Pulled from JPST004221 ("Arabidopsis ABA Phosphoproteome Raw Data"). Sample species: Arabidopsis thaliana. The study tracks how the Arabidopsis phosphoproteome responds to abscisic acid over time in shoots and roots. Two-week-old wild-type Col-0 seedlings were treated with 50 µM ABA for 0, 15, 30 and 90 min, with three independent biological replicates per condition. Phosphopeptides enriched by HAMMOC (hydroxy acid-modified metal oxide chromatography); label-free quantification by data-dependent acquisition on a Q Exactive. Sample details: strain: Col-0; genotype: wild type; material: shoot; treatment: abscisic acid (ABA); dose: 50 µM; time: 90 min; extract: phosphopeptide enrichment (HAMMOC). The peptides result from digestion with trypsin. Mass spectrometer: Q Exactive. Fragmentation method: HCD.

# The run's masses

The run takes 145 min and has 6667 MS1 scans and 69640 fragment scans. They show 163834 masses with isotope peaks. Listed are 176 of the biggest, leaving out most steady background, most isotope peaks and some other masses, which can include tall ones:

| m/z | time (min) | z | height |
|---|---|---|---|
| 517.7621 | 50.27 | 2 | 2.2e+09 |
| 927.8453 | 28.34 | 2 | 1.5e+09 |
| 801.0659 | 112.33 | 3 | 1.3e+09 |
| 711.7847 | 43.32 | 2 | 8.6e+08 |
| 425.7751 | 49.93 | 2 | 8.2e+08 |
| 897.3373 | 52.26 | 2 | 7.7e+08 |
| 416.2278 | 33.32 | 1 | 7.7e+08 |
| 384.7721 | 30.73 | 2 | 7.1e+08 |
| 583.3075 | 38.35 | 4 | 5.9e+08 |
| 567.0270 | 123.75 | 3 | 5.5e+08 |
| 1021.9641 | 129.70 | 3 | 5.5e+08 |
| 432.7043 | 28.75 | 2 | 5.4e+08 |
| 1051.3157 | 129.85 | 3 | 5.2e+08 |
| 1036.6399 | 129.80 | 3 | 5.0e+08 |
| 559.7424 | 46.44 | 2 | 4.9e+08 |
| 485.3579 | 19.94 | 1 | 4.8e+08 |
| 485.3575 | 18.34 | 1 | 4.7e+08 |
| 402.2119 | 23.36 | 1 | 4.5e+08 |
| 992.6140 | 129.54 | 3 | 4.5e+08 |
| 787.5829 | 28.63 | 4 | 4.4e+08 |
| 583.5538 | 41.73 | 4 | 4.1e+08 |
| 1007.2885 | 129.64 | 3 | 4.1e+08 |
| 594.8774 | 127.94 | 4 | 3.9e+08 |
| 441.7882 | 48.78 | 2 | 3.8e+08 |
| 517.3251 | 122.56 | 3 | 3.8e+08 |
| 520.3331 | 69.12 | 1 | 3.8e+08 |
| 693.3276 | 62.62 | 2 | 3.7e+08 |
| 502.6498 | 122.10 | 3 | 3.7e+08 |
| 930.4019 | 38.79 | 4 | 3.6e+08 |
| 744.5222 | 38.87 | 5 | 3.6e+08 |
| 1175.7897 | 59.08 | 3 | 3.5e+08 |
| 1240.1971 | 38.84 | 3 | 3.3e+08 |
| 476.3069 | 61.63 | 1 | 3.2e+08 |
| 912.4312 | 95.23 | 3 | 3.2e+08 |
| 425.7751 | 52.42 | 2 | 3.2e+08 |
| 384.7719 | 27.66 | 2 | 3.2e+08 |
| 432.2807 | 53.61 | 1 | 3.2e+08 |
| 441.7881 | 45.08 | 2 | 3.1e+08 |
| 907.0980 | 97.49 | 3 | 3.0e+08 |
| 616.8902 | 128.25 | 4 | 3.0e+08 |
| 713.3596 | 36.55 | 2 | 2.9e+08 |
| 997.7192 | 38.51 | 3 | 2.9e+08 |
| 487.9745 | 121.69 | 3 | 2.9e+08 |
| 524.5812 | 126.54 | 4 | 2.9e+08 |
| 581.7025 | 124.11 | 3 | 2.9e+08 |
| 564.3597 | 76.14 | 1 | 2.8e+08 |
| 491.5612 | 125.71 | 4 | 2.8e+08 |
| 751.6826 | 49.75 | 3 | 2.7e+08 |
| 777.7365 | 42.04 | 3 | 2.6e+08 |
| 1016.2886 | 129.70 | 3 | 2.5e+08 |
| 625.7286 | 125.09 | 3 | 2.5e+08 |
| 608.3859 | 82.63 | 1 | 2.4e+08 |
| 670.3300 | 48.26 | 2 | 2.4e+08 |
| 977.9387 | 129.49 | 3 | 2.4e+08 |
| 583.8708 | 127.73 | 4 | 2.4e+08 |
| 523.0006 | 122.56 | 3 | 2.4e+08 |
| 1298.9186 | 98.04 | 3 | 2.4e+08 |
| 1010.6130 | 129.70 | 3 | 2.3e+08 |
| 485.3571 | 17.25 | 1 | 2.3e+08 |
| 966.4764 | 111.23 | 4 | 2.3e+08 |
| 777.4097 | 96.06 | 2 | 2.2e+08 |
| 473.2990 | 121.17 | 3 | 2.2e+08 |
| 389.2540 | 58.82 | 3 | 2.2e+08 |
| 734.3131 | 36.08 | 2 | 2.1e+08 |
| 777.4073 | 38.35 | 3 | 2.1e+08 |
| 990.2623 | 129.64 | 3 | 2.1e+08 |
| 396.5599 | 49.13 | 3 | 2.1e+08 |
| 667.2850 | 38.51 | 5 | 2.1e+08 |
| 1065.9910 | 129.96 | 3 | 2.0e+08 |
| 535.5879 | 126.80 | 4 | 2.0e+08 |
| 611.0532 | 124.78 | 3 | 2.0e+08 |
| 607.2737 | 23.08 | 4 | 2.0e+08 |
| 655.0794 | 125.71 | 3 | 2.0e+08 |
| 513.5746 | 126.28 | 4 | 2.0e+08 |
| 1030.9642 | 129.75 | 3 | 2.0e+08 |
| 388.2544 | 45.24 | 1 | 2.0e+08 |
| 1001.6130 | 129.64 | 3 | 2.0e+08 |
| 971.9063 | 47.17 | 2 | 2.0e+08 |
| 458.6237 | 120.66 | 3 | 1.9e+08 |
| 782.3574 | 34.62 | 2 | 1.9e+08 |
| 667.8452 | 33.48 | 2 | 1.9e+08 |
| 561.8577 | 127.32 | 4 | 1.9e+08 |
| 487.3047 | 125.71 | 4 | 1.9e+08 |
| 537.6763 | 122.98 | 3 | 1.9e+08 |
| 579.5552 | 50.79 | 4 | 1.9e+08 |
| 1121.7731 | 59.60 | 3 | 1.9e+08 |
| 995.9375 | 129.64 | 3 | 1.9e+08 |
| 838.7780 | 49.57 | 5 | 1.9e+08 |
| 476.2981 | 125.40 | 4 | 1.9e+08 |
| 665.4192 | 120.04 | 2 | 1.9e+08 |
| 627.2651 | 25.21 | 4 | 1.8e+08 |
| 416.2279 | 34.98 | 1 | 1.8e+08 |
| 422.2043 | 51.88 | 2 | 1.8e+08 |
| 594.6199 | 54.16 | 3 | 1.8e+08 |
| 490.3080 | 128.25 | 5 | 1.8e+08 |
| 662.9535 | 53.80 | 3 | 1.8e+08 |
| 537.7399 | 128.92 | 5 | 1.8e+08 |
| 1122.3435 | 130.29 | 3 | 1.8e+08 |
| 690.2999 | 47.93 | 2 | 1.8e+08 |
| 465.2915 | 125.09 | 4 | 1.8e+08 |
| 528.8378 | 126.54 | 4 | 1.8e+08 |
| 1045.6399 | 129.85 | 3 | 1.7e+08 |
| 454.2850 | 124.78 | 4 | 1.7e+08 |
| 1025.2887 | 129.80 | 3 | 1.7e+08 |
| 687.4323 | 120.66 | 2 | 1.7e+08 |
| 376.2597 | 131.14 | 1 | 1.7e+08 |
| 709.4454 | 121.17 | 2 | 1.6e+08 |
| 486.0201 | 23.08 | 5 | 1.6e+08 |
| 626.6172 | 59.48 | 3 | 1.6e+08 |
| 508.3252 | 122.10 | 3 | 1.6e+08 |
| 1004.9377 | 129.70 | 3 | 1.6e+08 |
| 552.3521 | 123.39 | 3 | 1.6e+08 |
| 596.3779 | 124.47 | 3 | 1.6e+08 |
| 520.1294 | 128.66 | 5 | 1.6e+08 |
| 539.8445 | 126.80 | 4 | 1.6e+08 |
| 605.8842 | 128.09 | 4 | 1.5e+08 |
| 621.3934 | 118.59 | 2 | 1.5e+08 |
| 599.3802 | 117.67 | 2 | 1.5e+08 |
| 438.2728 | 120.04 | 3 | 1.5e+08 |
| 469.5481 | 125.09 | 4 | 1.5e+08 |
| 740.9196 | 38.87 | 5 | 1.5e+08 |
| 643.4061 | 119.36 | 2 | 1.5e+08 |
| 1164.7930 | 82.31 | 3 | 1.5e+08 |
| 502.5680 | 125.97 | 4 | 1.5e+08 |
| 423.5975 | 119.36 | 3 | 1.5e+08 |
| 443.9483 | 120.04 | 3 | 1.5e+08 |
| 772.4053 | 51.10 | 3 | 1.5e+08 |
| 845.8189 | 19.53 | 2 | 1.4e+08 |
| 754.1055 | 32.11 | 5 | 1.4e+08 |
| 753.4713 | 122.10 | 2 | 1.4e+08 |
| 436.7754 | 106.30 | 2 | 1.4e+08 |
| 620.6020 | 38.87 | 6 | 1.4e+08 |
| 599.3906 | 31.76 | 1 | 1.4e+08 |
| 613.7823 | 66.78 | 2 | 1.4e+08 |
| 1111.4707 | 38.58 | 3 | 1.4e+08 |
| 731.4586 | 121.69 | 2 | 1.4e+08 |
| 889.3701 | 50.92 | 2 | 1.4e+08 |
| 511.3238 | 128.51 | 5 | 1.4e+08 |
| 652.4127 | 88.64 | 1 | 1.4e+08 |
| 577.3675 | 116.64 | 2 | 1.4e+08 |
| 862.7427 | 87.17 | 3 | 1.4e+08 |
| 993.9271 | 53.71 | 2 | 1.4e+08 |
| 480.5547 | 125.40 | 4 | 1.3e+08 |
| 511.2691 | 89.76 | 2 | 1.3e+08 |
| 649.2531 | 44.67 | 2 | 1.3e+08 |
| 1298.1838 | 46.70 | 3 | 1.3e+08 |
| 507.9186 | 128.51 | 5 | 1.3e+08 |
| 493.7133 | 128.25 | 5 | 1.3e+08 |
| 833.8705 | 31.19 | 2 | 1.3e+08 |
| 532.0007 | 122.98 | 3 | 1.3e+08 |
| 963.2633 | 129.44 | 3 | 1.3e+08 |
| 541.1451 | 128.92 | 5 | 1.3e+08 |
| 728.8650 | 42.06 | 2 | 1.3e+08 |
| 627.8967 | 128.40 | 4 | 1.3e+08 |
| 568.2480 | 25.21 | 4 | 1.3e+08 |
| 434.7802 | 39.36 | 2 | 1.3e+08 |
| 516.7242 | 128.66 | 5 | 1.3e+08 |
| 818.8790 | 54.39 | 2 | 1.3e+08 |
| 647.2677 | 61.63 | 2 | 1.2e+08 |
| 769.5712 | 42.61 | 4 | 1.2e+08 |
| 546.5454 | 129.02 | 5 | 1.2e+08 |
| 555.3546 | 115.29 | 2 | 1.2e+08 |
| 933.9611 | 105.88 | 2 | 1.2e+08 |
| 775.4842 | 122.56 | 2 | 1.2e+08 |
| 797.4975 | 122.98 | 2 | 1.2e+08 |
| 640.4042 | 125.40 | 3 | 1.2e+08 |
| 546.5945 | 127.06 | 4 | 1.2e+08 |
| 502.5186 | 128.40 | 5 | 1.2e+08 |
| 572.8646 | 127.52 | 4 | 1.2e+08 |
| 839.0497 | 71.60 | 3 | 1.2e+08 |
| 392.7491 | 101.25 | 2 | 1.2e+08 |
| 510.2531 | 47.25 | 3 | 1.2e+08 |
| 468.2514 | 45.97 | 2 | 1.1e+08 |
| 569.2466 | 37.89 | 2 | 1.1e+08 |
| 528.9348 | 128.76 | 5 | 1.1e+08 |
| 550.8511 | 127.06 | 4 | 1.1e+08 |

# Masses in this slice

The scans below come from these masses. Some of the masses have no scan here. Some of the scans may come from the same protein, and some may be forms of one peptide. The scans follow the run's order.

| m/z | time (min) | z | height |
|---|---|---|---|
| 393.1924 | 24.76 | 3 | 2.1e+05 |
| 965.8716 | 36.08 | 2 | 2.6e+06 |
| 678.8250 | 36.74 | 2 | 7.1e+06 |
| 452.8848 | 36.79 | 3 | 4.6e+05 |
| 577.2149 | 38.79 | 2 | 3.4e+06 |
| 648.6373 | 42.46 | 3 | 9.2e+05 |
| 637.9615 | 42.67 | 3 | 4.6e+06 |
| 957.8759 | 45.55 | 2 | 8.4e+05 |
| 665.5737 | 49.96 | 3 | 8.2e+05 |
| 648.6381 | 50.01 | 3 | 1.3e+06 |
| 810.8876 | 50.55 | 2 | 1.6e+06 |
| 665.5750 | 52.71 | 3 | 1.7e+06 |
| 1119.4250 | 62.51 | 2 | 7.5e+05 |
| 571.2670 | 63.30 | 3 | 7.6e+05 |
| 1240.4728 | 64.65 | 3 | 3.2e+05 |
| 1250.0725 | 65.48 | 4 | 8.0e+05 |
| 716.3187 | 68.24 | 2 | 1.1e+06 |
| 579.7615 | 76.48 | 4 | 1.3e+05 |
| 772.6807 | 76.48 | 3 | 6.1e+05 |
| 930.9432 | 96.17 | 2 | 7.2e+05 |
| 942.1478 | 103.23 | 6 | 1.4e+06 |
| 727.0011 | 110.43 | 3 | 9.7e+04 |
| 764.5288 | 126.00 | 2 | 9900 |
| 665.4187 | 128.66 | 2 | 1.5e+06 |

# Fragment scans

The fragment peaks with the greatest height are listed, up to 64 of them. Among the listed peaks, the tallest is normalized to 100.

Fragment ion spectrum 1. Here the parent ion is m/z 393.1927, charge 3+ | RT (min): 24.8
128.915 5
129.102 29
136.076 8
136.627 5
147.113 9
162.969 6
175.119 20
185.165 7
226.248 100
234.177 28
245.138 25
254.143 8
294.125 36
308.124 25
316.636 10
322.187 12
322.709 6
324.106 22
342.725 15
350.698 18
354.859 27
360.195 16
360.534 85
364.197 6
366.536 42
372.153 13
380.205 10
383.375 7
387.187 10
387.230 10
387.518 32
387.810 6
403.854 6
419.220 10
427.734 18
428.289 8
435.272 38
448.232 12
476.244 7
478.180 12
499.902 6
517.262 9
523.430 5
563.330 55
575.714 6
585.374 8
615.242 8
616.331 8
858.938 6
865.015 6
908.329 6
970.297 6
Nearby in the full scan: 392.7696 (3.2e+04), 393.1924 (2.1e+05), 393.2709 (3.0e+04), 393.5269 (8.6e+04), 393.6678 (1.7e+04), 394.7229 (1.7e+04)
Rank 1: RS[+79.9663]PGHQLFR (prob. 99%)
Source protein: hypothetical protein (At1g75400, A0A178WAT0)
What each peak is: 175.119 -> y1; 322.187 -> y2; 435.272 -> y3; 563.330 -> y4; 350.698 -> y5++; 427.734 -> y7++; 324.106 -> b2; 478.180 -> b4; 615.242 -> b5; 308.124 -> b5++; 372.153 -> b6++; 419.220 -> y7-NH3++; 380.205 -> b4-H3PO4; 517.262 -> b5-H3PO4; 360.534 -> prec-H3PO4+++; 387.187 -> prec-H2O+++; 387.518 -> prec-NH3+++

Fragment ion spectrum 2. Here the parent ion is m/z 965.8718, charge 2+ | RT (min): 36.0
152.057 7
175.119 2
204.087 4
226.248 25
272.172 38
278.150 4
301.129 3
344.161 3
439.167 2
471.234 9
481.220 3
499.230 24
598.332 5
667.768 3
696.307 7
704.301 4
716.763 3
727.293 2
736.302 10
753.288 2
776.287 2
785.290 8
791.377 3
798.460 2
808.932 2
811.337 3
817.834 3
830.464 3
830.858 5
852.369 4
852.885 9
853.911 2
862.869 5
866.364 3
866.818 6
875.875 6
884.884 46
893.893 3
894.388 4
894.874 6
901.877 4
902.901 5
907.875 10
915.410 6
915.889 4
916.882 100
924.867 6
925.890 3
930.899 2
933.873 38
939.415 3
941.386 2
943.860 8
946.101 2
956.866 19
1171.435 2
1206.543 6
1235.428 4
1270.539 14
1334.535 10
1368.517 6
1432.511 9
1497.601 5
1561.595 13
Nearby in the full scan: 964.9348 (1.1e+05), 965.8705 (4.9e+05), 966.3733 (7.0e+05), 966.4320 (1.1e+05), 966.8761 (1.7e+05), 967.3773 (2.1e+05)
Rank 1: TPYHPM[+15.9949]M[+15.9949]DDDGSLS[+79.9663]PR (prob. 98%)
Source protein: Protein phosphatase inhibitor 2 (I-2, Q9LTK0)
What each peak is: 175.119 -> y1; 272.172 -> y2; 439.167 -> y3; 696.307 -> y6; 811.337 -> y7; 1432.511 -> y12; 716.763 -> y12++; 785.290 -> y13++; 866.818 -> y14++; 499.230 -> b4; 1235.428 -> b10; 598.332 -> y6-H3PO4; 1334.535 -> y12-H3PO4; 1368.517 -> y12-CH4SO; 667.768 -> y12-H3PO4++; 736.302 -> y13-H3PO4++; 753.288 -> y13-CH4SO++; 776.287 -> y13-H2O++; 817.834 -> y14-H3PO4++; 866.364 -> y15-H3PO4++; 344.161 -> b3-H2O; 481.220 -> b4-H2O; 941.386 -> b8-CH4SO; 1171.435 -> b10-CH4SO; 1561.595 -> b14-H3PO4; 471.234 -> a4; 916.882 -> prec-H3PO4++; 933.873 -> prec-CH4SO++; 956.866 -> prec-H2O++; 301.129 -> YH internal

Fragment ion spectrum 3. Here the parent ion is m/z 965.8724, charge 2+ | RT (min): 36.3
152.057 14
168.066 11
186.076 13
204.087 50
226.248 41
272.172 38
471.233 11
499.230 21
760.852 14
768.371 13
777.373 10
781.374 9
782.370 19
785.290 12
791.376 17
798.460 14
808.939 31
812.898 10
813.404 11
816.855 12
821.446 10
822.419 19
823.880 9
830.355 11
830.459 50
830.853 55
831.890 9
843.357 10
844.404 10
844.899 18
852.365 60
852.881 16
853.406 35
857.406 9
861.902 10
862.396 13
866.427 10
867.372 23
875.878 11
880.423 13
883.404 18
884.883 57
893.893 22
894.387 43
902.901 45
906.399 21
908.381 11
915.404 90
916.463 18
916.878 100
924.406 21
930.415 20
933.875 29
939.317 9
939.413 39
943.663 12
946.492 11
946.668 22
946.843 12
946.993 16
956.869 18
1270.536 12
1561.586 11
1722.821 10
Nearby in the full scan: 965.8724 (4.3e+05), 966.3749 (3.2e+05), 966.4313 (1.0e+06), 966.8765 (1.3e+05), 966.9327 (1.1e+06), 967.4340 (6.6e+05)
The same precursor as scan 2 and at about the same time. Shared peaks include scan 2's b4, y2 and y13++.
Rank 1: TPYHPM[+15.9949]M[+15.9949]DDDGSLS[+79.9663]PR (prob. 55%)
Source protein: Protein phosphatase inhibitor 2 (I-2, Q9LTK0), if the peptide is right
What each peak is: 272.172 -> y2; 785.290 -> y13++; 499.230 -> b4; 1561.586 -> b14-H3PO4; 471.233 -> a4; 916.878 -> prec-H3PO4++; 933.875 -> prec-CH4SO++; 956.869 -> prec-H2O++

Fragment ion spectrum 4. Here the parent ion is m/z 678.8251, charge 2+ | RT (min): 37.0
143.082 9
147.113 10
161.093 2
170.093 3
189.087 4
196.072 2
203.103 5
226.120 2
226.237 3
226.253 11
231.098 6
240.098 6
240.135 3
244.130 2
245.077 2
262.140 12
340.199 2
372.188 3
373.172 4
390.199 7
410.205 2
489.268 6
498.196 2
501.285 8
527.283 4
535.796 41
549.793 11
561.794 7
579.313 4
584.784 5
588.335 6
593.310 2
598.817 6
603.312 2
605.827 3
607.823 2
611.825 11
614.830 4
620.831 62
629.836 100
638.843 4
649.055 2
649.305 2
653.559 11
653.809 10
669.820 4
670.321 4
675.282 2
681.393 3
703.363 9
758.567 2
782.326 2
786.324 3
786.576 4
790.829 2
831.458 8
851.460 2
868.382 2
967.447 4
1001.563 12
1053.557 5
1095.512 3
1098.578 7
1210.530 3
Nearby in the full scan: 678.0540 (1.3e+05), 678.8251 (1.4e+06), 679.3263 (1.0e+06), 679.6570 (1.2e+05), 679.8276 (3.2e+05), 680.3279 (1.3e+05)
Rank 1: TSS[+79.9663]GLKDVVQDK (prob. 99%)
Source protein: BEACH domain-containing protein B (BCHB, F4I9T0)
What each peak is: 147.113 -> y1; 262.140 -> y2; 390.199 -> y3; 489.268 -> y4; 588.335 -> y5; 703.363 -> y6; 831.458 -> y7; 1001.563 -> y9; 501.285 -> y9++; 584.784 -> y10++; 189.087 -> b2; 868.382 -> b8; 967.447 -> b9; 1095.512 -> b10; 1210.530 -> b11; 244.130 -> y2-H2O; 372.188 -> y3-H2O; 373.172 -> y3-NH3; 535.796 -> y10-H3PO4++; 579.313 -> y11-H3PO4++; 161.093 -> a2; 629.836 -> prec-H3PO4++; 669.820 -> prec-H2O++; 670.321 -> prec-H2O++ isotope

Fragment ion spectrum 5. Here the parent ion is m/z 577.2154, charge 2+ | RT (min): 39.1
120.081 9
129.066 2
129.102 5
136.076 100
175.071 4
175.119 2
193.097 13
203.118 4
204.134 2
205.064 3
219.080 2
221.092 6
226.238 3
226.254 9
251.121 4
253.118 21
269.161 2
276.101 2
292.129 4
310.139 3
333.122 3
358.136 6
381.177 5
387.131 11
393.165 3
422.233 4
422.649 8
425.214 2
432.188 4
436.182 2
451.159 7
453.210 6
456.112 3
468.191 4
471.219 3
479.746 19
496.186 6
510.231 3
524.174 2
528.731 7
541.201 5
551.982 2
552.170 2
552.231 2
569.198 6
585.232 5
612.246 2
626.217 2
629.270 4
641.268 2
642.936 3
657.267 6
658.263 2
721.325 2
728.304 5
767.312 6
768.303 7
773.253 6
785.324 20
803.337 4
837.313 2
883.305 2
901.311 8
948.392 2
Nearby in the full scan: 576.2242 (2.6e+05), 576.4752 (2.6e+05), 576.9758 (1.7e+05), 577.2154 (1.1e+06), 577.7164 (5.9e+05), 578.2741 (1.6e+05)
Rank 1: SSS[+79.9663]NIGM[+15.9949]AGYA (prob. 75%) / S[+79.9663]SSNIGM[+15.9949]AGYA (prob. 15%) / SS[+79.9663]SNIGM[+15.9949]AGYA (prob. 10%)
Same sequence; the site is what is uncertain.
Source protein: Uncharacterized protein (At1g13380, A0A178WKX4)
What each peak is, taking the likeliest candidate: 253.118 -> y2; 310.139 -> y3; 381.177 -> y4; 585.232 -> y6; 175.071 -> b2; 456.112 -> b4; 569.198 -> b5; 626.217 -> b6; 773.253 -> b7; 901.311 -> b9; 292.129 -> y3-H2O; 358.136 -> b4-H3PO4; 471.219 -> b5-H3PO4; 552.170 -> b5-NH3; 803.337 -> b9-H3PO4; 837.313 -> b9-CH4SO; 883.305 -> b9-H2O; 541.201 -> a5; 129.066 -> AG internal; 193.097 -> GY-CO internal; 205.064 -> GM[+15.9949] internal; 219.080 -> M[+15.9949]A internal; 221.092 -> GY internal; 276.101 -> GM[+15.9949]A internal; 333.122 -> GM[+15.9949]AG internal; 432.188 -> NIGM[+15.9949] internal; 136.076 -> immonium Y

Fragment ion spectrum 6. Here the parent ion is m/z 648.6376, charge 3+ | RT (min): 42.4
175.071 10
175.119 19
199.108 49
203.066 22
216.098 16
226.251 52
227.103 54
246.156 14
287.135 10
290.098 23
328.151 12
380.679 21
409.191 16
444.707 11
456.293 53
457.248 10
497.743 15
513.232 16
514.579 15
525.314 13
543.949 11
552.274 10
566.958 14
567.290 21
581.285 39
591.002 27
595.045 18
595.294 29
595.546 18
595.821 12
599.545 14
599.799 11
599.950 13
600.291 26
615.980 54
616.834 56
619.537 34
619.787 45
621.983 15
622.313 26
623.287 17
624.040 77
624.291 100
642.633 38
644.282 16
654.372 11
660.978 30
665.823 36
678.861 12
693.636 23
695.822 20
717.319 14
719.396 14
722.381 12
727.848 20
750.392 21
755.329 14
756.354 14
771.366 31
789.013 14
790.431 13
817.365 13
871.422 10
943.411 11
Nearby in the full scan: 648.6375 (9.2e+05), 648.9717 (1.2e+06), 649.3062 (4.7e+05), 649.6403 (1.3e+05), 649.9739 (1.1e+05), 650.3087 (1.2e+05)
Rank 1: SDSLSHQTSLAGHS[+79.9663]PLAR (prob. 99%)
Source protein: Serine/arginine repetitive matrix protein (AXX17_At2g14750, A0A178VYY7)
What each peak is: 175.119 -> y1; 246.156 -> y2; 456.293 -> y4; 623.287 -> y5; 380.679 -> y6++; 817.365 -> y7; 409.191 -> y7++; 444.707 -> y8++; 595.294 -> y11++; 727.848 -> y13++; 771.366 -> y14++; 552.274 -> y15+++; 871.422 -> y16++; 581.285 -> y16+++; 203.066 -> b2; 290.098 -> b3; 755.329 -> b7; 943.411 -> b9; 525.314 -> y5-H3PO4; 719.396 -> y7-H3PO4; 790.431 -> y8-H3PO4; 678.861 -> y13-H3PO4++; 722.381 -> y14-H3PO4++; 695.822 -> b14-H3PO4++; 175.071 -> a2; 615.980 -> prec-H3PO4+++; 642.633 -> prec-H2O+++

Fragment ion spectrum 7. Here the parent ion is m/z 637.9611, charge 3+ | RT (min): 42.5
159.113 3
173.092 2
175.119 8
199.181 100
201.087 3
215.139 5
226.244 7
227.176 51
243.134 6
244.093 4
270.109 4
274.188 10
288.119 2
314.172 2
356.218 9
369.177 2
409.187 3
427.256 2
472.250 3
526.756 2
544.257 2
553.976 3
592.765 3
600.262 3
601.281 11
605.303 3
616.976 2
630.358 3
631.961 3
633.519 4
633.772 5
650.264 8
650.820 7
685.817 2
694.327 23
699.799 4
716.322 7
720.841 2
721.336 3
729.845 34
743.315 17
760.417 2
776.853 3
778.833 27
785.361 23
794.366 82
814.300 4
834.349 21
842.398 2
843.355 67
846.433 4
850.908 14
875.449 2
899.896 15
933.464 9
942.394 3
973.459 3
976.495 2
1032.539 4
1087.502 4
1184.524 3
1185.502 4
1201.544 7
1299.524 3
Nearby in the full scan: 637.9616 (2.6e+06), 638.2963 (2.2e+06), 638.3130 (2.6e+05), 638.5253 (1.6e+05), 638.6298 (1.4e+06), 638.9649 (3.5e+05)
Rank 1: LLEASVNNEKDEES[+79.9663]VR (prob. 99%)
Source protein: Probable leucine-rich repeat receptor-like serine/threonine-protein kinase At3g14840 (LRR-RLK, C0LGN2)
What each peak is: 175.119 -> y1; 274.188 -> y2; 814.300 -> y6; 942.394 -> y7; 1299.524 -> y10; 650.264 -> y10++; 699.799 -> y11++; 743.315 -> y12++; 778.833 -> y13++; 843.355 -> y14++; 899.896 -> y15++; 227.176 -> b2; 356.218 -> b3; 427.256 -> b4; 472.250 -> y4-H3PO4; 716.322 -> y6-H3PO4; 973.459 -> y8-H3PO4; 1087.502 -> y9-H3PO4; 544.257 -> y9-H3PO4++; 1201.544 -> y10-H3PO4; 601.281 -> y10-H3PO4++; 694.327 -> y12-H3PO4++; 729.845 -> y13-H3PO4++; 794.366 -> y14-H3PO4++; 834.349 -> y14-H2O++; 850.908 -> y15-H3PO4++; 199.181 -> a2; 605.303 -> prec-H3PO4+++; 631.961 -> prec-H2O+++; 173.092 -> EA-CO internal; 201.087 -> EA internal; 215.139 -> LE-CO internal; 243.134 -> LE internal; 270.109 -> EAS-H2O internal; 288.119 -> EAS internal; 314.172 -> LEA internal
Likely interfering peptide: ENVSSEALEAAR, 2+, precursor 638.31. Ions: 244.093 -> b2; 630.358 -> y6; 846.433 -> y8; 933.464 -> y9; 1032.539 -> y10

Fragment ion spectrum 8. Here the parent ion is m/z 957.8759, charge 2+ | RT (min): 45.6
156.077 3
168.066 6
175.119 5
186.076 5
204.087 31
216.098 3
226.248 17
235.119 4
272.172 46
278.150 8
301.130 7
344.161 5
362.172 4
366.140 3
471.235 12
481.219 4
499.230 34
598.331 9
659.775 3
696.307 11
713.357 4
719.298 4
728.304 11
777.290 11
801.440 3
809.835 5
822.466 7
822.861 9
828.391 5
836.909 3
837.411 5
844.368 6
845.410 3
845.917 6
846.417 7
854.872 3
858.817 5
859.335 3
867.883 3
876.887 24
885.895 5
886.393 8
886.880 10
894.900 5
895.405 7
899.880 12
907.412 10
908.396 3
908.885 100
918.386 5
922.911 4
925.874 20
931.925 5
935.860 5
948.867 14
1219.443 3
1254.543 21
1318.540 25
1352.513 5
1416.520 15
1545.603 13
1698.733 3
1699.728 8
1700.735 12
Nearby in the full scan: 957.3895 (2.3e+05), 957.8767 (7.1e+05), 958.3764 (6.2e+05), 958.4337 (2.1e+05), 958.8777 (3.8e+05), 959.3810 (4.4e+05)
Against scan 2, this peptide measures about 15.99 Da lighter. Shared peaks include that scan's b4, y1, y2 and y6. Moved by the same mass, divided by the ion's charge: scan 2's b10 to 1219.443, y12 to 1416.520, y13++ to 777.290, y14++ to 858.817.
Rank 1: TPYHPMM[+15.9949]DDDGSLS[+79.9663]PR (prob. 60%) / TPYHPM[+15.9949]MDDDGSLS[+79.9663]PR (prob. 35%)
Same sequence; the site is what is uncertain.
Source protein: Protein phosphatase inhibitor 2 (I-2, Q9LTK0)
What each peak is, taking the likeliest candidate: 175.119 -> y1; 272.172 -> y2; 696.307 -> y6; 1416.520 -> y12; 777.290 -> y13++; 858.817 -> y14++; 362.172 -> b3; 499.230 -> b4; 1219.443 -> b10; 598.331 -> y6-H3PO4; 713.357 -> y7-H3PO4; 828.391 -> y8-H3PO4; 1318.540 -> y12-H3PO4; 1352.513 -> y12-CH4SO; 659.775 -> y12-H3PO4++; 728.304 -> y13-H3PO4++; 809.835 -> y14-H3PO4++; 344.161 -> b3-H2O; 481.219 -> b4-H2O; 1545.603 -> b14-H3PO4; 471.235 -> a4; 908.885 -> prec-H3PO4++; 925.874 -> prec-CH4SO++; 948.867 -> prec-H2O++; 235.119 -> HP internal; 301.130 -> YH internal

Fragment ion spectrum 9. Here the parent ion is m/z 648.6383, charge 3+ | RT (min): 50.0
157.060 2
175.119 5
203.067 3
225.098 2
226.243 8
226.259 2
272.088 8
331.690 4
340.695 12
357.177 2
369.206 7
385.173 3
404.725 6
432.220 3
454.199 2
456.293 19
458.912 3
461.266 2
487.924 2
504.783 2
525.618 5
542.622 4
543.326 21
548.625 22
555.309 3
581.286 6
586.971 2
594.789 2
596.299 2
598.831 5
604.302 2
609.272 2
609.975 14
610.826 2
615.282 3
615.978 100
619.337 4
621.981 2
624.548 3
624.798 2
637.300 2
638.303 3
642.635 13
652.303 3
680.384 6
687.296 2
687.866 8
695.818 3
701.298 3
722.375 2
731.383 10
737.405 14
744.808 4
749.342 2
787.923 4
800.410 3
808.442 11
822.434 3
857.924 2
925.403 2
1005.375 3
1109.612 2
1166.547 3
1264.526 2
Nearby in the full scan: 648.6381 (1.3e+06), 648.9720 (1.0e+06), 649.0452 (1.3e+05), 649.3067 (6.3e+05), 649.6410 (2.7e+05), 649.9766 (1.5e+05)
Same precursor as scan 6, but 8 min later. A modification may sit on another residue here, which would move the fragments between the two sites. The peaks in common include scan 6's b2, y1, y4 and y16+++.
Rank 1: SDS[+79.9663]LSHQTSLAGHSPLAR (prob. 98%)
Source protein: Serine/arginine repetitive matrix protein (AXX17_At2g14750, A0A178VYY7)
What each peak is: 175.119 -> y1; 456.293 -> y4; 543.326 -> y5; 680.384 -> y6; 340.695 -> y6++; 737.405 -> y7; 369.206 -> y7++; 808.442 -> y8; 404.725 -> y8++; 461.266 -> y9++; 504.783 -> y10++; 1109.612 -> y11; 555.309 -> y11++; 619.337 -> y12++; 687.866 -> y13++; 731.383 -> y14++; 787.923 -> y15++; 525.618 -> y15+++; 581.286 -> y16+++; 203.067 -> b2; 1264.526 -> b12; 701.298 -> b13++; 744.808 -> b14++; 331.690 -> y6-H2O++; 610.826 -> y12-NH3++; 722.375 -> y14-H2O++; 822.434 -> y16-H3PO4++; 272.088 -> b3-H3PO4; 385.173 -> b4-H3PO4; 925.403 -> b9-H3PO4; 1005.375 -> b9-H2O; 1166.547 -> b12-H3PO4; 652.303 -> b13-H3PO4++; 695.818 -> b14-H3PO4++; 615.978 -> prec-H3PO4+++; 642.635 -> prec-H2O+++; 225.098 -> SH internal

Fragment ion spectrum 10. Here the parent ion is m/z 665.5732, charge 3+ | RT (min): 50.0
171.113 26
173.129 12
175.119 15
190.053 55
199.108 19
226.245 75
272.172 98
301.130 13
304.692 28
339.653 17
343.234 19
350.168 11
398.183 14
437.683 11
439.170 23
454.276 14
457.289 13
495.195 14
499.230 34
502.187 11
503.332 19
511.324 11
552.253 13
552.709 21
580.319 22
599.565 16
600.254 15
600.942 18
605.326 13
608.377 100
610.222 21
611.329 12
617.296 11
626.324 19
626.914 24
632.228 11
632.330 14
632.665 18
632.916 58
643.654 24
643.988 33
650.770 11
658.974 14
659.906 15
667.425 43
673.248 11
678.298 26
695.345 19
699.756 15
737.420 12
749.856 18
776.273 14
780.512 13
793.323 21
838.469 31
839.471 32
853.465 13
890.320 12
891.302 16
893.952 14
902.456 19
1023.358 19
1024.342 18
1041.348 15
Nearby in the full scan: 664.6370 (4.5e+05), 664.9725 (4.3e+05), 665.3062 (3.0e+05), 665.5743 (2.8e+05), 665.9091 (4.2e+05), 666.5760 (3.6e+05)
Against scan 2, the neutral mass is about 63.97 Da heavier. Shared peaks include scan 2's b4, y1, y2 and y3.
Rank 1: TPYHPMM[+15.9949]DDDGS[+79.9663]LS[+79.9663]PR (prob. 60%) / TPYHPM[+15.9949]MDDDGS[+79.9663]LS[+79.9663]PR (prob. 40%)
Same sequence; the site is what is uncertain.
Source protein: Protein phosphatase inhibitor 2 (I-2, Q9LTK0)
What each peak is, taking the likeliest candidate: 175.119 -> y1; 272.172 -> y2; 439.170 -> y3; 552.253 -> y4; 776.273 -> y6; 891.302 -> y7; 199.108 -> b2; 499.230 -> b4; 437.683 -> b7++; 495.195 -> b8++; 552.709 -> b9++; 610.222 -> b10++; 454.276 -> y4-H3PO4; 678.298 -> y6-H3PO4; 339.653 -> y6-H3PO4++; 793.323 -> y7-H3PO4; 699.756 -> y12-H3PO4++; 673.248 -> b12-H3PO4++; 171.113 -> a2; 632.916 -> prec-H3PO4+++; 398.183 -> PYH internal

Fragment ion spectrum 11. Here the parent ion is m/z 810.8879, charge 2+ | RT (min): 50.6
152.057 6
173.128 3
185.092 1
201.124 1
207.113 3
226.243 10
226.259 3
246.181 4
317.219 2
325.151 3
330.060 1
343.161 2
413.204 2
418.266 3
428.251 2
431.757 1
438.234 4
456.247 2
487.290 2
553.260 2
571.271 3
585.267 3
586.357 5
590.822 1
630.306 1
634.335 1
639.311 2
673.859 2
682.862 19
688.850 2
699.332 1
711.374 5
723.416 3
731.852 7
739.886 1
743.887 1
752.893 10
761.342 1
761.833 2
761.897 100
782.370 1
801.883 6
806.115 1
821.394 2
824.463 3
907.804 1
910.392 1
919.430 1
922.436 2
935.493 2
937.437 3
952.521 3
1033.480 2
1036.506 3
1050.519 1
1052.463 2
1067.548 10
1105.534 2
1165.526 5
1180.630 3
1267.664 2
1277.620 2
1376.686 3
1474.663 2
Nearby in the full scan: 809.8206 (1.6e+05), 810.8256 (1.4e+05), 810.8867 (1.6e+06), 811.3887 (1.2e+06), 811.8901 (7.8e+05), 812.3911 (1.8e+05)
Rank 1: TGPSLDQTHVS[+79.9663]TAVK (prob. 95%)
Source protein: Receptor-like protein kinase THESEUS 1 (THE1, Q9LK35)
What each peak is: 246.181 -> y2; 317.219 -> y3; 418.266 -> y4; 585.267 -> y5; 821.394 -> y7; 922.436 -> y8; 1165.526 -> y10; 731.852 -> y13++; 343.161 -> b4; 456.247 -> b5; 571.271 -> b6; 699.332 -> b7; 937.437 -> b9; 1036.506 -> b10; 1474.663 -> b14; 487.290 -> y5-H3PO4; 586.357 -> y6-H3PO4; 723.416 -> y7-H3PO4; 824.463 -> y8-H3PO4; 952.521 -> y9-H3PO4; 1033.480 -> y9-NH3; 1067.548 -> y10-H3PO4; 1180.630 -> y11-H3PO4; 590.822 -> y11-H3PO4++; 1267.664 -> y12-H3PO4; 634.335 -> y12-H3PO4++; 682.862 -> y13-H3PO4++; 711.374 -> y14-H3PO4++; 325.151 -> b4-H2O; 438.234 -> b5-H2O; 553.260 -> b6-H2O; 782.370 -> b8-H2O; 919.430 -> b9-H2O; 1105.534 -> b11-H3PO4; 1277.620 -> b13-H3PO4; 639.311 -> b13-H3PO4++; 1376.686 -> b14-H3PO4; 688.850 -> b14-H3PO4++; 428.251 -> a5; 761.897 -> prec-H3PO4++; 801.883 -> prec-H2O++; 173.128 -> SL-CO internal; 185.092 -> PS internal; 201.124 -> SL internal; 413.204 -> PSLD internal

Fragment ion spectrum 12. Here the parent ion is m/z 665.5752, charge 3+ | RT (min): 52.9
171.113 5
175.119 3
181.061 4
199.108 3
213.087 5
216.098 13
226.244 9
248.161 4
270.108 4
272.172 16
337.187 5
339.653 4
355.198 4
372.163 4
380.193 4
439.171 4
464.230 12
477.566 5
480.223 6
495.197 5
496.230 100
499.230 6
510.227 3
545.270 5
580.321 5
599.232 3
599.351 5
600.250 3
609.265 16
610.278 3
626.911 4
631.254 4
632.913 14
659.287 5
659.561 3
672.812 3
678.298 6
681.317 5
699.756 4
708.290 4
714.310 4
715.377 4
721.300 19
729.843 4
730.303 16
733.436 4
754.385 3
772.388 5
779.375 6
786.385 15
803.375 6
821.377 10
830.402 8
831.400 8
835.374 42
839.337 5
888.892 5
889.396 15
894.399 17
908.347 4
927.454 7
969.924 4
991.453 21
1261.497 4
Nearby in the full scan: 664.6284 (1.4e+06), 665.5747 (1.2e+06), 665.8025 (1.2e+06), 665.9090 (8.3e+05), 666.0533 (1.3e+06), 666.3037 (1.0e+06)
Relative to scan 2, this peptide measures about 63.97 Da heavier. Recurring here: scan 2's b4, y1, y2 and y3.
Rank 1: TPYHPM[+15.9949]MDDDGS[+79.9663]LS[+79.9663]PR (prob. 75%) / TPYHPMM[+15.9949]DDDGS[+79.9663]LS[+79.9663]PR (prob. 15%)
Same sequence; the site is what is uncertain.
Source protein: Protein phosphatase inhibitor 2 (I-2, Q9LTK0)
What each peak is, taking the likeliest candidate: 175.119 -> y1; 272.172 -> y2; 439.171 -> y3; 199.108 -> b2; 499.230 -> b4; 372.163 -> b6++; 495.197 -> b8++; 678.298 -> y6-H3PO4; 339.653 -> y6-H3PO4++; 908.347 -> y8-H3PO4; 699.756 -> y12-H3PO4++; 171.113 -> a2; 632.913 -> prec-H3PO4+++

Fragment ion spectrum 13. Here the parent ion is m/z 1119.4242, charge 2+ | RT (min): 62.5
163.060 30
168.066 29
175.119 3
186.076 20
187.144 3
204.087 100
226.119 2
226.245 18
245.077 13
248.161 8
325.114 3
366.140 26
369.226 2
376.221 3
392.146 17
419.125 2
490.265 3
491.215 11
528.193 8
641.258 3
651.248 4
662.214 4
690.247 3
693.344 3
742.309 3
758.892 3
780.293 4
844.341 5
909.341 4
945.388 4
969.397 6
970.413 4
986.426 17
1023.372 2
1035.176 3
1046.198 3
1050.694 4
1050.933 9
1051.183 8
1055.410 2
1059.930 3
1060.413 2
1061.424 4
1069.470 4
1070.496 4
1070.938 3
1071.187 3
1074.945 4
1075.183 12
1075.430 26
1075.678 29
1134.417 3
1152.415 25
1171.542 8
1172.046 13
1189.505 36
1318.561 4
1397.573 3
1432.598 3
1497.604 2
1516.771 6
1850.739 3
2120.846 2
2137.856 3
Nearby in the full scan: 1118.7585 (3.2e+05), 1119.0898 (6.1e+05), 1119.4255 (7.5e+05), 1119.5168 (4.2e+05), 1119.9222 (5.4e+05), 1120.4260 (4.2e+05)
Rank 1: unknown

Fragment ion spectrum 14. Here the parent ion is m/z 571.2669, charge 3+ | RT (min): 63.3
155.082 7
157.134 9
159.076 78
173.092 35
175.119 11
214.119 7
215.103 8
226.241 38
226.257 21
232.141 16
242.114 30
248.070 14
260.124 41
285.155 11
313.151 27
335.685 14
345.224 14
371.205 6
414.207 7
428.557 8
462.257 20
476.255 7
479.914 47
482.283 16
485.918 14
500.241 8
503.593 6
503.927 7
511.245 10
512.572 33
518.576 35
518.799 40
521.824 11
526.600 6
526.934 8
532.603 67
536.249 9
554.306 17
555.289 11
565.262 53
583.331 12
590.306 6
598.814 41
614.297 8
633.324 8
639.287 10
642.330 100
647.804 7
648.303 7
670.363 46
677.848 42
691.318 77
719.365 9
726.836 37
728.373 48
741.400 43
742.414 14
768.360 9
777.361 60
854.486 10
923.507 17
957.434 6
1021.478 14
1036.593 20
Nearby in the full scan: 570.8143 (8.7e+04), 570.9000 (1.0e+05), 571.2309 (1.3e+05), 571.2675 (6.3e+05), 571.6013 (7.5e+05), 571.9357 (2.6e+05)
Rank 1: SATASC[+57.0215]IS[+79.9663]LASTHLGR (prob. 99%)
Source protein: Receptor-like protein kinase THESEUS 1 (THE1, Q9LK35)
What each peak is: 175.119 -> y1; 232.141 -> y2; 345.224 -> y3; 482.283 -> y4; 583.331 -> y5; 670.363 -> y6; 335.685 -> y6++; 741.400 -> y7; 371.205 -> y7++; 854.486 -> y8; 1021.478 -> y9; 511.245 -> y9++; 647.804 -> y11++; 726.836 -> y13++; 777.361 -> y14++; 518.576 -> y14+++; 159.076 -> b2; 260.124 -> b3; 923.507 -> y9-H3PO4; 462.257 -> y9-H3PO4++; 1036.593 -> y10-H3PO4; 518.799 -> y10-H3PO4++; 598.814 -> y11-H3PO4++; 639.287 -> y11-NH3++; 642.330 -> y12-H3PO4++; 677.848 -> y13-H3PO4++; 728.373 -> y14-H3PO4++; 768.360 -> y14-H2O++; 242.114 -> b3-H2O; 313.151 -> b4-H2O; 565.262 -> prec-H2O+++; 155.082 -> AT-H2O internal; 173.092 -> AT internal; 248.070 -> SC[+57.0215] internal; 648.303 -> y11++ isotope

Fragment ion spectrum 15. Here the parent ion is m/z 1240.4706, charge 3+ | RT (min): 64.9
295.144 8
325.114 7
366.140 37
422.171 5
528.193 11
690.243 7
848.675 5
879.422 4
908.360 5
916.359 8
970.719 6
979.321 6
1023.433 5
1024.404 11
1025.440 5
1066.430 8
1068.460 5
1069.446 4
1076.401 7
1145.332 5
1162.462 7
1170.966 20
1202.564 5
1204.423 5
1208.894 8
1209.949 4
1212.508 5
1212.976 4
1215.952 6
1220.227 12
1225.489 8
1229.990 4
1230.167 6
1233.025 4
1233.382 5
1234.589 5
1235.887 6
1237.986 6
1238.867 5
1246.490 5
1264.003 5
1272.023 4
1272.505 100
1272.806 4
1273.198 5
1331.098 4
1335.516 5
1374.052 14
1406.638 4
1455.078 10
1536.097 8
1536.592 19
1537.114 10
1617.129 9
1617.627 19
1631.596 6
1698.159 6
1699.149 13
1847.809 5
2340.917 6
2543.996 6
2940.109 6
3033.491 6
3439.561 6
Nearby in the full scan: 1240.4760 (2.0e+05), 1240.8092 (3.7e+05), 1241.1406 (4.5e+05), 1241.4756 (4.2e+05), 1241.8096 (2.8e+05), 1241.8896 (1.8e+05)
Rank 1: no peptide assigned

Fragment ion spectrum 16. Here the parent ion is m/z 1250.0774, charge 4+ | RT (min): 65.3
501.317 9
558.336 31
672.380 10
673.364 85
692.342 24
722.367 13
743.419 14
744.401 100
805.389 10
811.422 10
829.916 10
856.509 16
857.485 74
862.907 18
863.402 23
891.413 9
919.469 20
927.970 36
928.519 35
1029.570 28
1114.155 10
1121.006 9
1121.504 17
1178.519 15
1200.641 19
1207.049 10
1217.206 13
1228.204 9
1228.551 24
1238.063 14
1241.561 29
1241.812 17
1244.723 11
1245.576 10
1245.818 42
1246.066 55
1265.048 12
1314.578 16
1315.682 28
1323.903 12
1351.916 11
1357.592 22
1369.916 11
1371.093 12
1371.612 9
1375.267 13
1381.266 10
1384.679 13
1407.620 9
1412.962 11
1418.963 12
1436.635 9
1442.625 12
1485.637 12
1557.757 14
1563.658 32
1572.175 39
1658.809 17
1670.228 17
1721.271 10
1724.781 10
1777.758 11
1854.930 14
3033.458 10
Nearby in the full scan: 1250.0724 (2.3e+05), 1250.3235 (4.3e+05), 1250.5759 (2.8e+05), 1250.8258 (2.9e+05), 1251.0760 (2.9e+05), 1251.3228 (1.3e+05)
Rank 1: unassigned

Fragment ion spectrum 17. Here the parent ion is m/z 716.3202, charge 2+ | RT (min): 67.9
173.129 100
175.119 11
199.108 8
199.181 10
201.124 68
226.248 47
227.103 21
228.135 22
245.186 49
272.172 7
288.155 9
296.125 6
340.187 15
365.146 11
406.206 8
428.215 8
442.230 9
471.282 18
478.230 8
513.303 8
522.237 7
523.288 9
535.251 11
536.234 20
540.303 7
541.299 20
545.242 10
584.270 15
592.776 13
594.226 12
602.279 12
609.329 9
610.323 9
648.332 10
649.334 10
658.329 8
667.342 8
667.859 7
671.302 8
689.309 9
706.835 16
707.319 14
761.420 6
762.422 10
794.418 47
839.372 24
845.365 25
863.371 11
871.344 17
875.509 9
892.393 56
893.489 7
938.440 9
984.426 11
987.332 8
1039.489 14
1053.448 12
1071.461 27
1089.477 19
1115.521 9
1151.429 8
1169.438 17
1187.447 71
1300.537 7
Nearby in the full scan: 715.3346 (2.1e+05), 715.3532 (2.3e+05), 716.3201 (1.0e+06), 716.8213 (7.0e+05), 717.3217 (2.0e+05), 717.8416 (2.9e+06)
Rank 1: TVSGTSSSSS[+79.9663]PELI (prob. 80%) / TVSGTSSSS[+79.9663]SPELI (prob. 10%)
Same sequence; the site is what is uncertain.
Source protein: Protein phosphatase inhibitor 2 (I-2, Q9LTK0)
What each peak is, taking the likeliest candidate: 245.186 -> y2; 471.282 -> y4; 201.124 -> b2; 288.155 -> b3; 707.319 -> b8; 1187.447 -> b12; 1300.537 -> b13; 540.303 -> y5-H3PO4; 428.215 -> b5-H2O; 602.279 -> b7-H2O; 689.309 -> b8-H2O; 863.371 -> b10-H3PO4; 1089.477 -> b12-H3PO4; 1169.438 -> b12-H2O; 173.129 -> a2; 340.187 -> PEL internal

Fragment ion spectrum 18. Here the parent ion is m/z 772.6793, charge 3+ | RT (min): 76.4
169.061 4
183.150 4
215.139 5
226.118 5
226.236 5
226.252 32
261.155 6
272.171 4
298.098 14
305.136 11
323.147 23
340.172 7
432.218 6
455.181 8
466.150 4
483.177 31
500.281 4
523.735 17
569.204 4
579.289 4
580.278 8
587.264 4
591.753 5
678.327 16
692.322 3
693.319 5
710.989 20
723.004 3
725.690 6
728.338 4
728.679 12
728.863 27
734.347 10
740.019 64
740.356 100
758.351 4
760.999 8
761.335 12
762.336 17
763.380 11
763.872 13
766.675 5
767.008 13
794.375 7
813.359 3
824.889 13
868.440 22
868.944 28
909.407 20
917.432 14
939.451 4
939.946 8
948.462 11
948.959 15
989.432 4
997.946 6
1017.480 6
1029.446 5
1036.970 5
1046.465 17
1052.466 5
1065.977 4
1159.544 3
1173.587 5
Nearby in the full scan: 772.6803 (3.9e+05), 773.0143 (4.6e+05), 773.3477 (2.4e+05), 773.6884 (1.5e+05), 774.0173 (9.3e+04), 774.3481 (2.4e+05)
Rank 1: GQHC[+57.0215]PLS[+79.9663]PSLLHDTNFGNNK (prob. 99%)
Source protein: Protein STICHEL (STI, O64728)
What each peak is: 261.155 -> y2; 432.218 -> y4; 579.289 -> y5; 794.375 -> y7; 909.407 -> y8; 1046.465 -> y9; 523.735 -> y9++; 1159.544 -> y10; 580.278 -> y10++; 728.863 -> y13++; 917.432 -> y16++; 1065.977 -> y18++; 710.989 -> y18+++; 323.147 -> b3; 483.177 -> b4; 693.319 -> b6; 1029.446 -> y9-NH3; 868.440 -> y16-H3PO4++; 948.462 -> y17-H3PO4++; 169.061 -> b2-NH3; 305.136 -> b3-H2O; 466.150 -> b4-NH3; 762.336 -> b7-H3PO4; 455.181 -> a4; 740.019 -> prec-H3PO4+++; 766.675 -> prec-H2O+++; 767.008 -> prec-NH3+++; 298.098 -> HC[+57.0215] internal; 740.356 -> prec-H3PO4+++ isotope; 868.944 -> y16-H3PO4++ isotope; 948.959 -> y17-H3PO4++ isotope

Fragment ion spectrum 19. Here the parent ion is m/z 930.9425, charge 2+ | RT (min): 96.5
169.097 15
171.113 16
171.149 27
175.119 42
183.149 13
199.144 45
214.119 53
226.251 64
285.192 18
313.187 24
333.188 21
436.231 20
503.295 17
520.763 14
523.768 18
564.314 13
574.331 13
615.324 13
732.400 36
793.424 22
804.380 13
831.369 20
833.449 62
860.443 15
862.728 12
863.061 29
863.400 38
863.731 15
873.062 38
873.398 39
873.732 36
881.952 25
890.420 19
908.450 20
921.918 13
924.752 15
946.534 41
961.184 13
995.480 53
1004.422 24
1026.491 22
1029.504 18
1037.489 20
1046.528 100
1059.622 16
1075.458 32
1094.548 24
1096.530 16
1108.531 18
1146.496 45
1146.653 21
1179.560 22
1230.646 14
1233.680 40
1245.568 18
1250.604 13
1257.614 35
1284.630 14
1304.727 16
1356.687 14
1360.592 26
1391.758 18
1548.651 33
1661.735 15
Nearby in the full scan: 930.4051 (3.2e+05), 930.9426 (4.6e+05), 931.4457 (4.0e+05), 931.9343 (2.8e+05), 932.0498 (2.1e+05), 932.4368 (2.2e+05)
Rank 1: S[+79.9663]NSTSASSLITSAAGIASR (prob. 80%) / SNS[+79.9663]TSASSLITSAAGIASR (prob. 15%) / SNST[+79.9663]SASSLITSAAGIASR (prob. 5%)
Same sequence; the site is what is uncertain.
Source protein: Kinesin-like protein KIN-7D, mitochondrial (KIN7D, Q8W5R5)
What each peak is, taking the likeliest candidate: 175.119 -> y1; 333.188 -> y3; 503.295 -> y5; 574.331 -> y6; 732.400 -> y8; 833.449 -> y9; 946.534 -> y10; 1059.622 -> y11; 1146.653 -> y12; 1233.680 -> y13; 1304.727 -> y14; 1391.758 -> y15; 881.952 -> prec-H3PO4++; 313.187 -> AAGI internal

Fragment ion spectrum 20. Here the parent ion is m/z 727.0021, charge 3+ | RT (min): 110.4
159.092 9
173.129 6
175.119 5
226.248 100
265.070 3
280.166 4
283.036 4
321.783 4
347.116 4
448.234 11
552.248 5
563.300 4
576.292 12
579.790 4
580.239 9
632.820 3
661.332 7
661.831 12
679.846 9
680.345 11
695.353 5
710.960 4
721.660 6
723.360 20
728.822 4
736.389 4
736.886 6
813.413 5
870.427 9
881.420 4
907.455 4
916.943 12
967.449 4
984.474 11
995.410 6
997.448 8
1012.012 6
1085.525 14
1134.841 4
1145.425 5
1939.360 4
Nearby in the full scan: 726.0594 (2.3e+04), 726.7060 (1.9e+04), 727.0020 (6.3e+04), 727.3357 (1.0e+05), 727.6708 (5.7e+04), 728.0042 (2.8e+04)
Rank 1: TTS[+79.9663]PIAQTDVTNFFQC[+57.0215]LR (prob. 70%) / T[+79.9663]TSPIAQTDVTNFFQC[+57.0215]LR (prob. 15%) / TT[+79.9663]SPIAQTDVTNFFQC[+57.0215]LR (prob. 15%)
Same sequence; the site is what is uncertain.
Source protein: Serine/arginine repetitive matrix protein (AXX17_At2g14750, A0A178VYY7)
What each peak is, taking the likeliest candidate: 175.119 -> y1; 448.234 -> y3; 576.292 -> y4; 723.360 -> y5; 870.427 -> y6; 984.474 -> y7; 1085.525 -> y8; 580.239 -> b5; 995.410 -> b9; 967.449 -> y7-NH3

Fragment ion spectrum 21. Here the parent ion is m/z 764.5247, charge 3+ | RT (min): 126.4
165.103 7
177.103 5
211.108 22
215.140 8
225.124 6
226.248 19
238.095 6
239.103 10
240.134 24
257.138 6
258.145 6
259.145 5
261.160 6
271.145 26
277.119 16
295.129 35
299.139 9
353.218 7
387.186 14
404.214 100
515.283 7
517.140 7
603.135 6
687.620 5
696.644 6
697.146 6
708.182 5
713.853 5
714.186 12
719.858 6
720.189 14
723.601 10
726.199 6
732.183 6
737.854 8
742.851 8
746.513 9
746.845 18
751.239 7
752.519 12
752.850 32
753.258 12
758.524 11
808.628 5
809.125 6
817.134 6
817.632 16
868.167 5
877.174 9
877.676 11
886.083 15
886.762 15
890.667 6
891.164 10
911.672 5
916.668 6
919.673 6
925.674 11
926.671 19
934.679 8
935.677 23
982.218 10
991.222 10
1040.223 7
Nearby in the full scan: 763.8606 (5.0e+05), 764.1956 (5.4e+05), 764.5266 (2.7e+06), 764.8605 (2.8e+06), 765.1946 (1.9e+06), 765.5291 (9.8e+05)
Rank 1: none found

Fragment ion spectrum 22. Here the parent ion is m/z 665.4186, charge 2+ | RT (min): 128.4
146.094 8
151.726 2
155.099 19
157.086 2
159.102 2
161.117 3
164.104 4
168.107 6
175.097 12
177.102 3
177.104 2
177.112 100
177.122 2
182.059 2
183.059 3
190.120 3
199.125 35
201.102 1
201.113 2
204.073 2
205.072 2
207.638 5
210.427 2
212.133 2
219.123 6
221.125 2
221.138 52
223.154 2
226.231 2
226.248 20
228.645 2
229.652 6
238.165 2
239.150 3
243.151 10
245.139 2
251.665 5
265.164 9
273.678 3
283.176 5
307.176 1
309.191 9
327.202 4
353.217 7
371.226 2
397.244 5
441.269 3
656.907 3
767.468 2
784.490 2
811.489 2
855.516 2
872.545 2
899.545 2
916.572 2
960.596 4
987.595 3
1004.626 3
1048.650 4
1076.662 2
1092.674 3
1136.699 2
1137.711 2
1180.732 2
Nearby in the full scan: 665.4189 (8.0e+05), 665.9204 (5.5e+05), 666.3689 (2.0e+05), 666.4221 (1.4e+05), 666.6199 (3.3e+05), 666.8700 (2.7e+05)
Rank 1: no peptide assigned

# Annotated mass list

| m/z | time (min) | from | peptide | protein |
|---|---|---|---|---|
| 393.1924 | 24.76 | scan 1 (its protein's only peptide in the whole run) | RS[+79.9663]PGHQLFR | hypothetical protein (A0A178WAT0) (rests on one peptide) |
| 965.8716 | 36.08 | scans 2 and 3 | TPYHPM[+15.9949]M[+15.9949]DDDGSLS[+79.9663]PR | I-2 |
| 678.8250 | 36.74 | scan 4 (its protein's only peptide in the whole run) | TSS[+79.9663]GLKDVVQDK | BCHB (rests on one peptide) |
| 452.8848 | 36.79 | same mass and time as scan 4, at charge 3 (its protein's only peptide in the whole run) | TSS[+79.9663]GLKDVVQDK | BCHB (rests on one peptide) |
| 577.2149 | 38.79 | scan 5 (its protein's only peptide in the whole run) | SSS[+79.9663]NIGM[+15.9949]AGYA (site uncertain) | Uncharacterized protein (A0A178WKX4) (rests on one peptide) |
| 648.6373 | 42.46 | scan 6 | SDSLSHQTSLAGHS[+79.9663]PLAR | Serine/arginine repetitive matrix protein (A0A178VYY7) |
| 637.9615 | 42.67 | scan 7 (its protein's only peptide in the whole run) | LLEASVNNEKDEES[+79.9663]VR | LRR-RLK (rests on one peptide) |
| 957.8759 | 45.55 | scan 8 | TPYHPMM[+15.9949]DDDGSLS[+79.9663]PR (site uncertain) | I-2 |
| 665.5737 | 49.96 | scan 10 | TPYHPMM[+15.9949]DDDGS[+79.9663]LS[+79.9663]PR (site uncertain) | I-2 |
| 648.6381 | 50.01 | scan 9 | SDS[+79.9663]LSHQTSLAGHSPLAR | Serine/arginine repetitive matrix protein (A0A178VYY7) |
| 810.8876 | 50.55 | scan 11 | TGPSLDQTHVS[+79.9663]TAVK | THE1 |
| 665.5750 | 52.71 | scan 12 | TPYHPM[+15.9949]MDDDGS[+79.9663]LS[+79.9663]PR (site uncertain) | I-2 |
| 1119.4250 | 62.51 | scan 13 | unlabelled | - |
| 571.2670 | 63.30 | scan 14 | SATASC[+57.0215]IS[+79.9663]LASTHLGR | THE1 |
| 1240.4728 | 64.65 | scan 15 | unlabelled | - |
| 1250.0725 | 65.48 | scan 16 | unlabelled | - |
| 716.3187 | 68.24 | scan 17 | TVSGTSSSSS[+79.9663]PELI (site uncertain) | I-2 |
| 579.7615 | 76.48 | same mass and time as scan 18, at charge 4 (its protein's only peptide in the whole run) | GQHC[+57.0215]PLS[+79.9663]PSLLHDTNFGNNK | STI (rests on one peptide) |
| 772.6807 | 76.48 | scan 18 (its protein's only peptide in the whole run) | GQHC[+57.0215]PLS[+79.9663]PSLLHDTNFGNNK | STI (rests on one peptide) |
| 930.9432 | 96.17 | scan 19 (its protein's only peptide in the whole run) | S[+79.9663]NSTSASSLITSAAGIASR (site uncertain) | KIN7D (rests on one peptide) |
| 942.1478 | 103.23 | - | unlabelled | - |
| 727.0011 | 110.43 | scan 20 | TTS[+79.9663]PIAQTDVTNFFQC[+57.0215]LR (site uncertain) | Serine/arginine repetitive matrix protein (A0A178VYY7) |
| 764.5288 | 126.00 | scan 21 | unlabelled | - |
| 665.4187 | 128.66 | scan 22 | unlabelled | - |

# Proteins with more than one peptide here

- Scans 2, 8, 10, 12 and 17: 2 peptides of Protein phosphatase inhibitor 2 (I-2, Q9LTK0). These scans cover residues 34-49 and 178-191 of its 191 residues. Scan 3 may belong here too.
- Scans 6, 9 and 20: 2 peptides of Serine/arginine repetitive matrix protein (AXX17_At2g14750, A0A178VYY7). These scans cover residues 50-67 and 329-346 of its 1211 residues.
- Scans 11 and 14: 2 peptides of Receptor-like protein kinase THESEUS 1 (THE1, Q9LK35). These scans cover residues 481-496 and 658-672 of its 855 residues.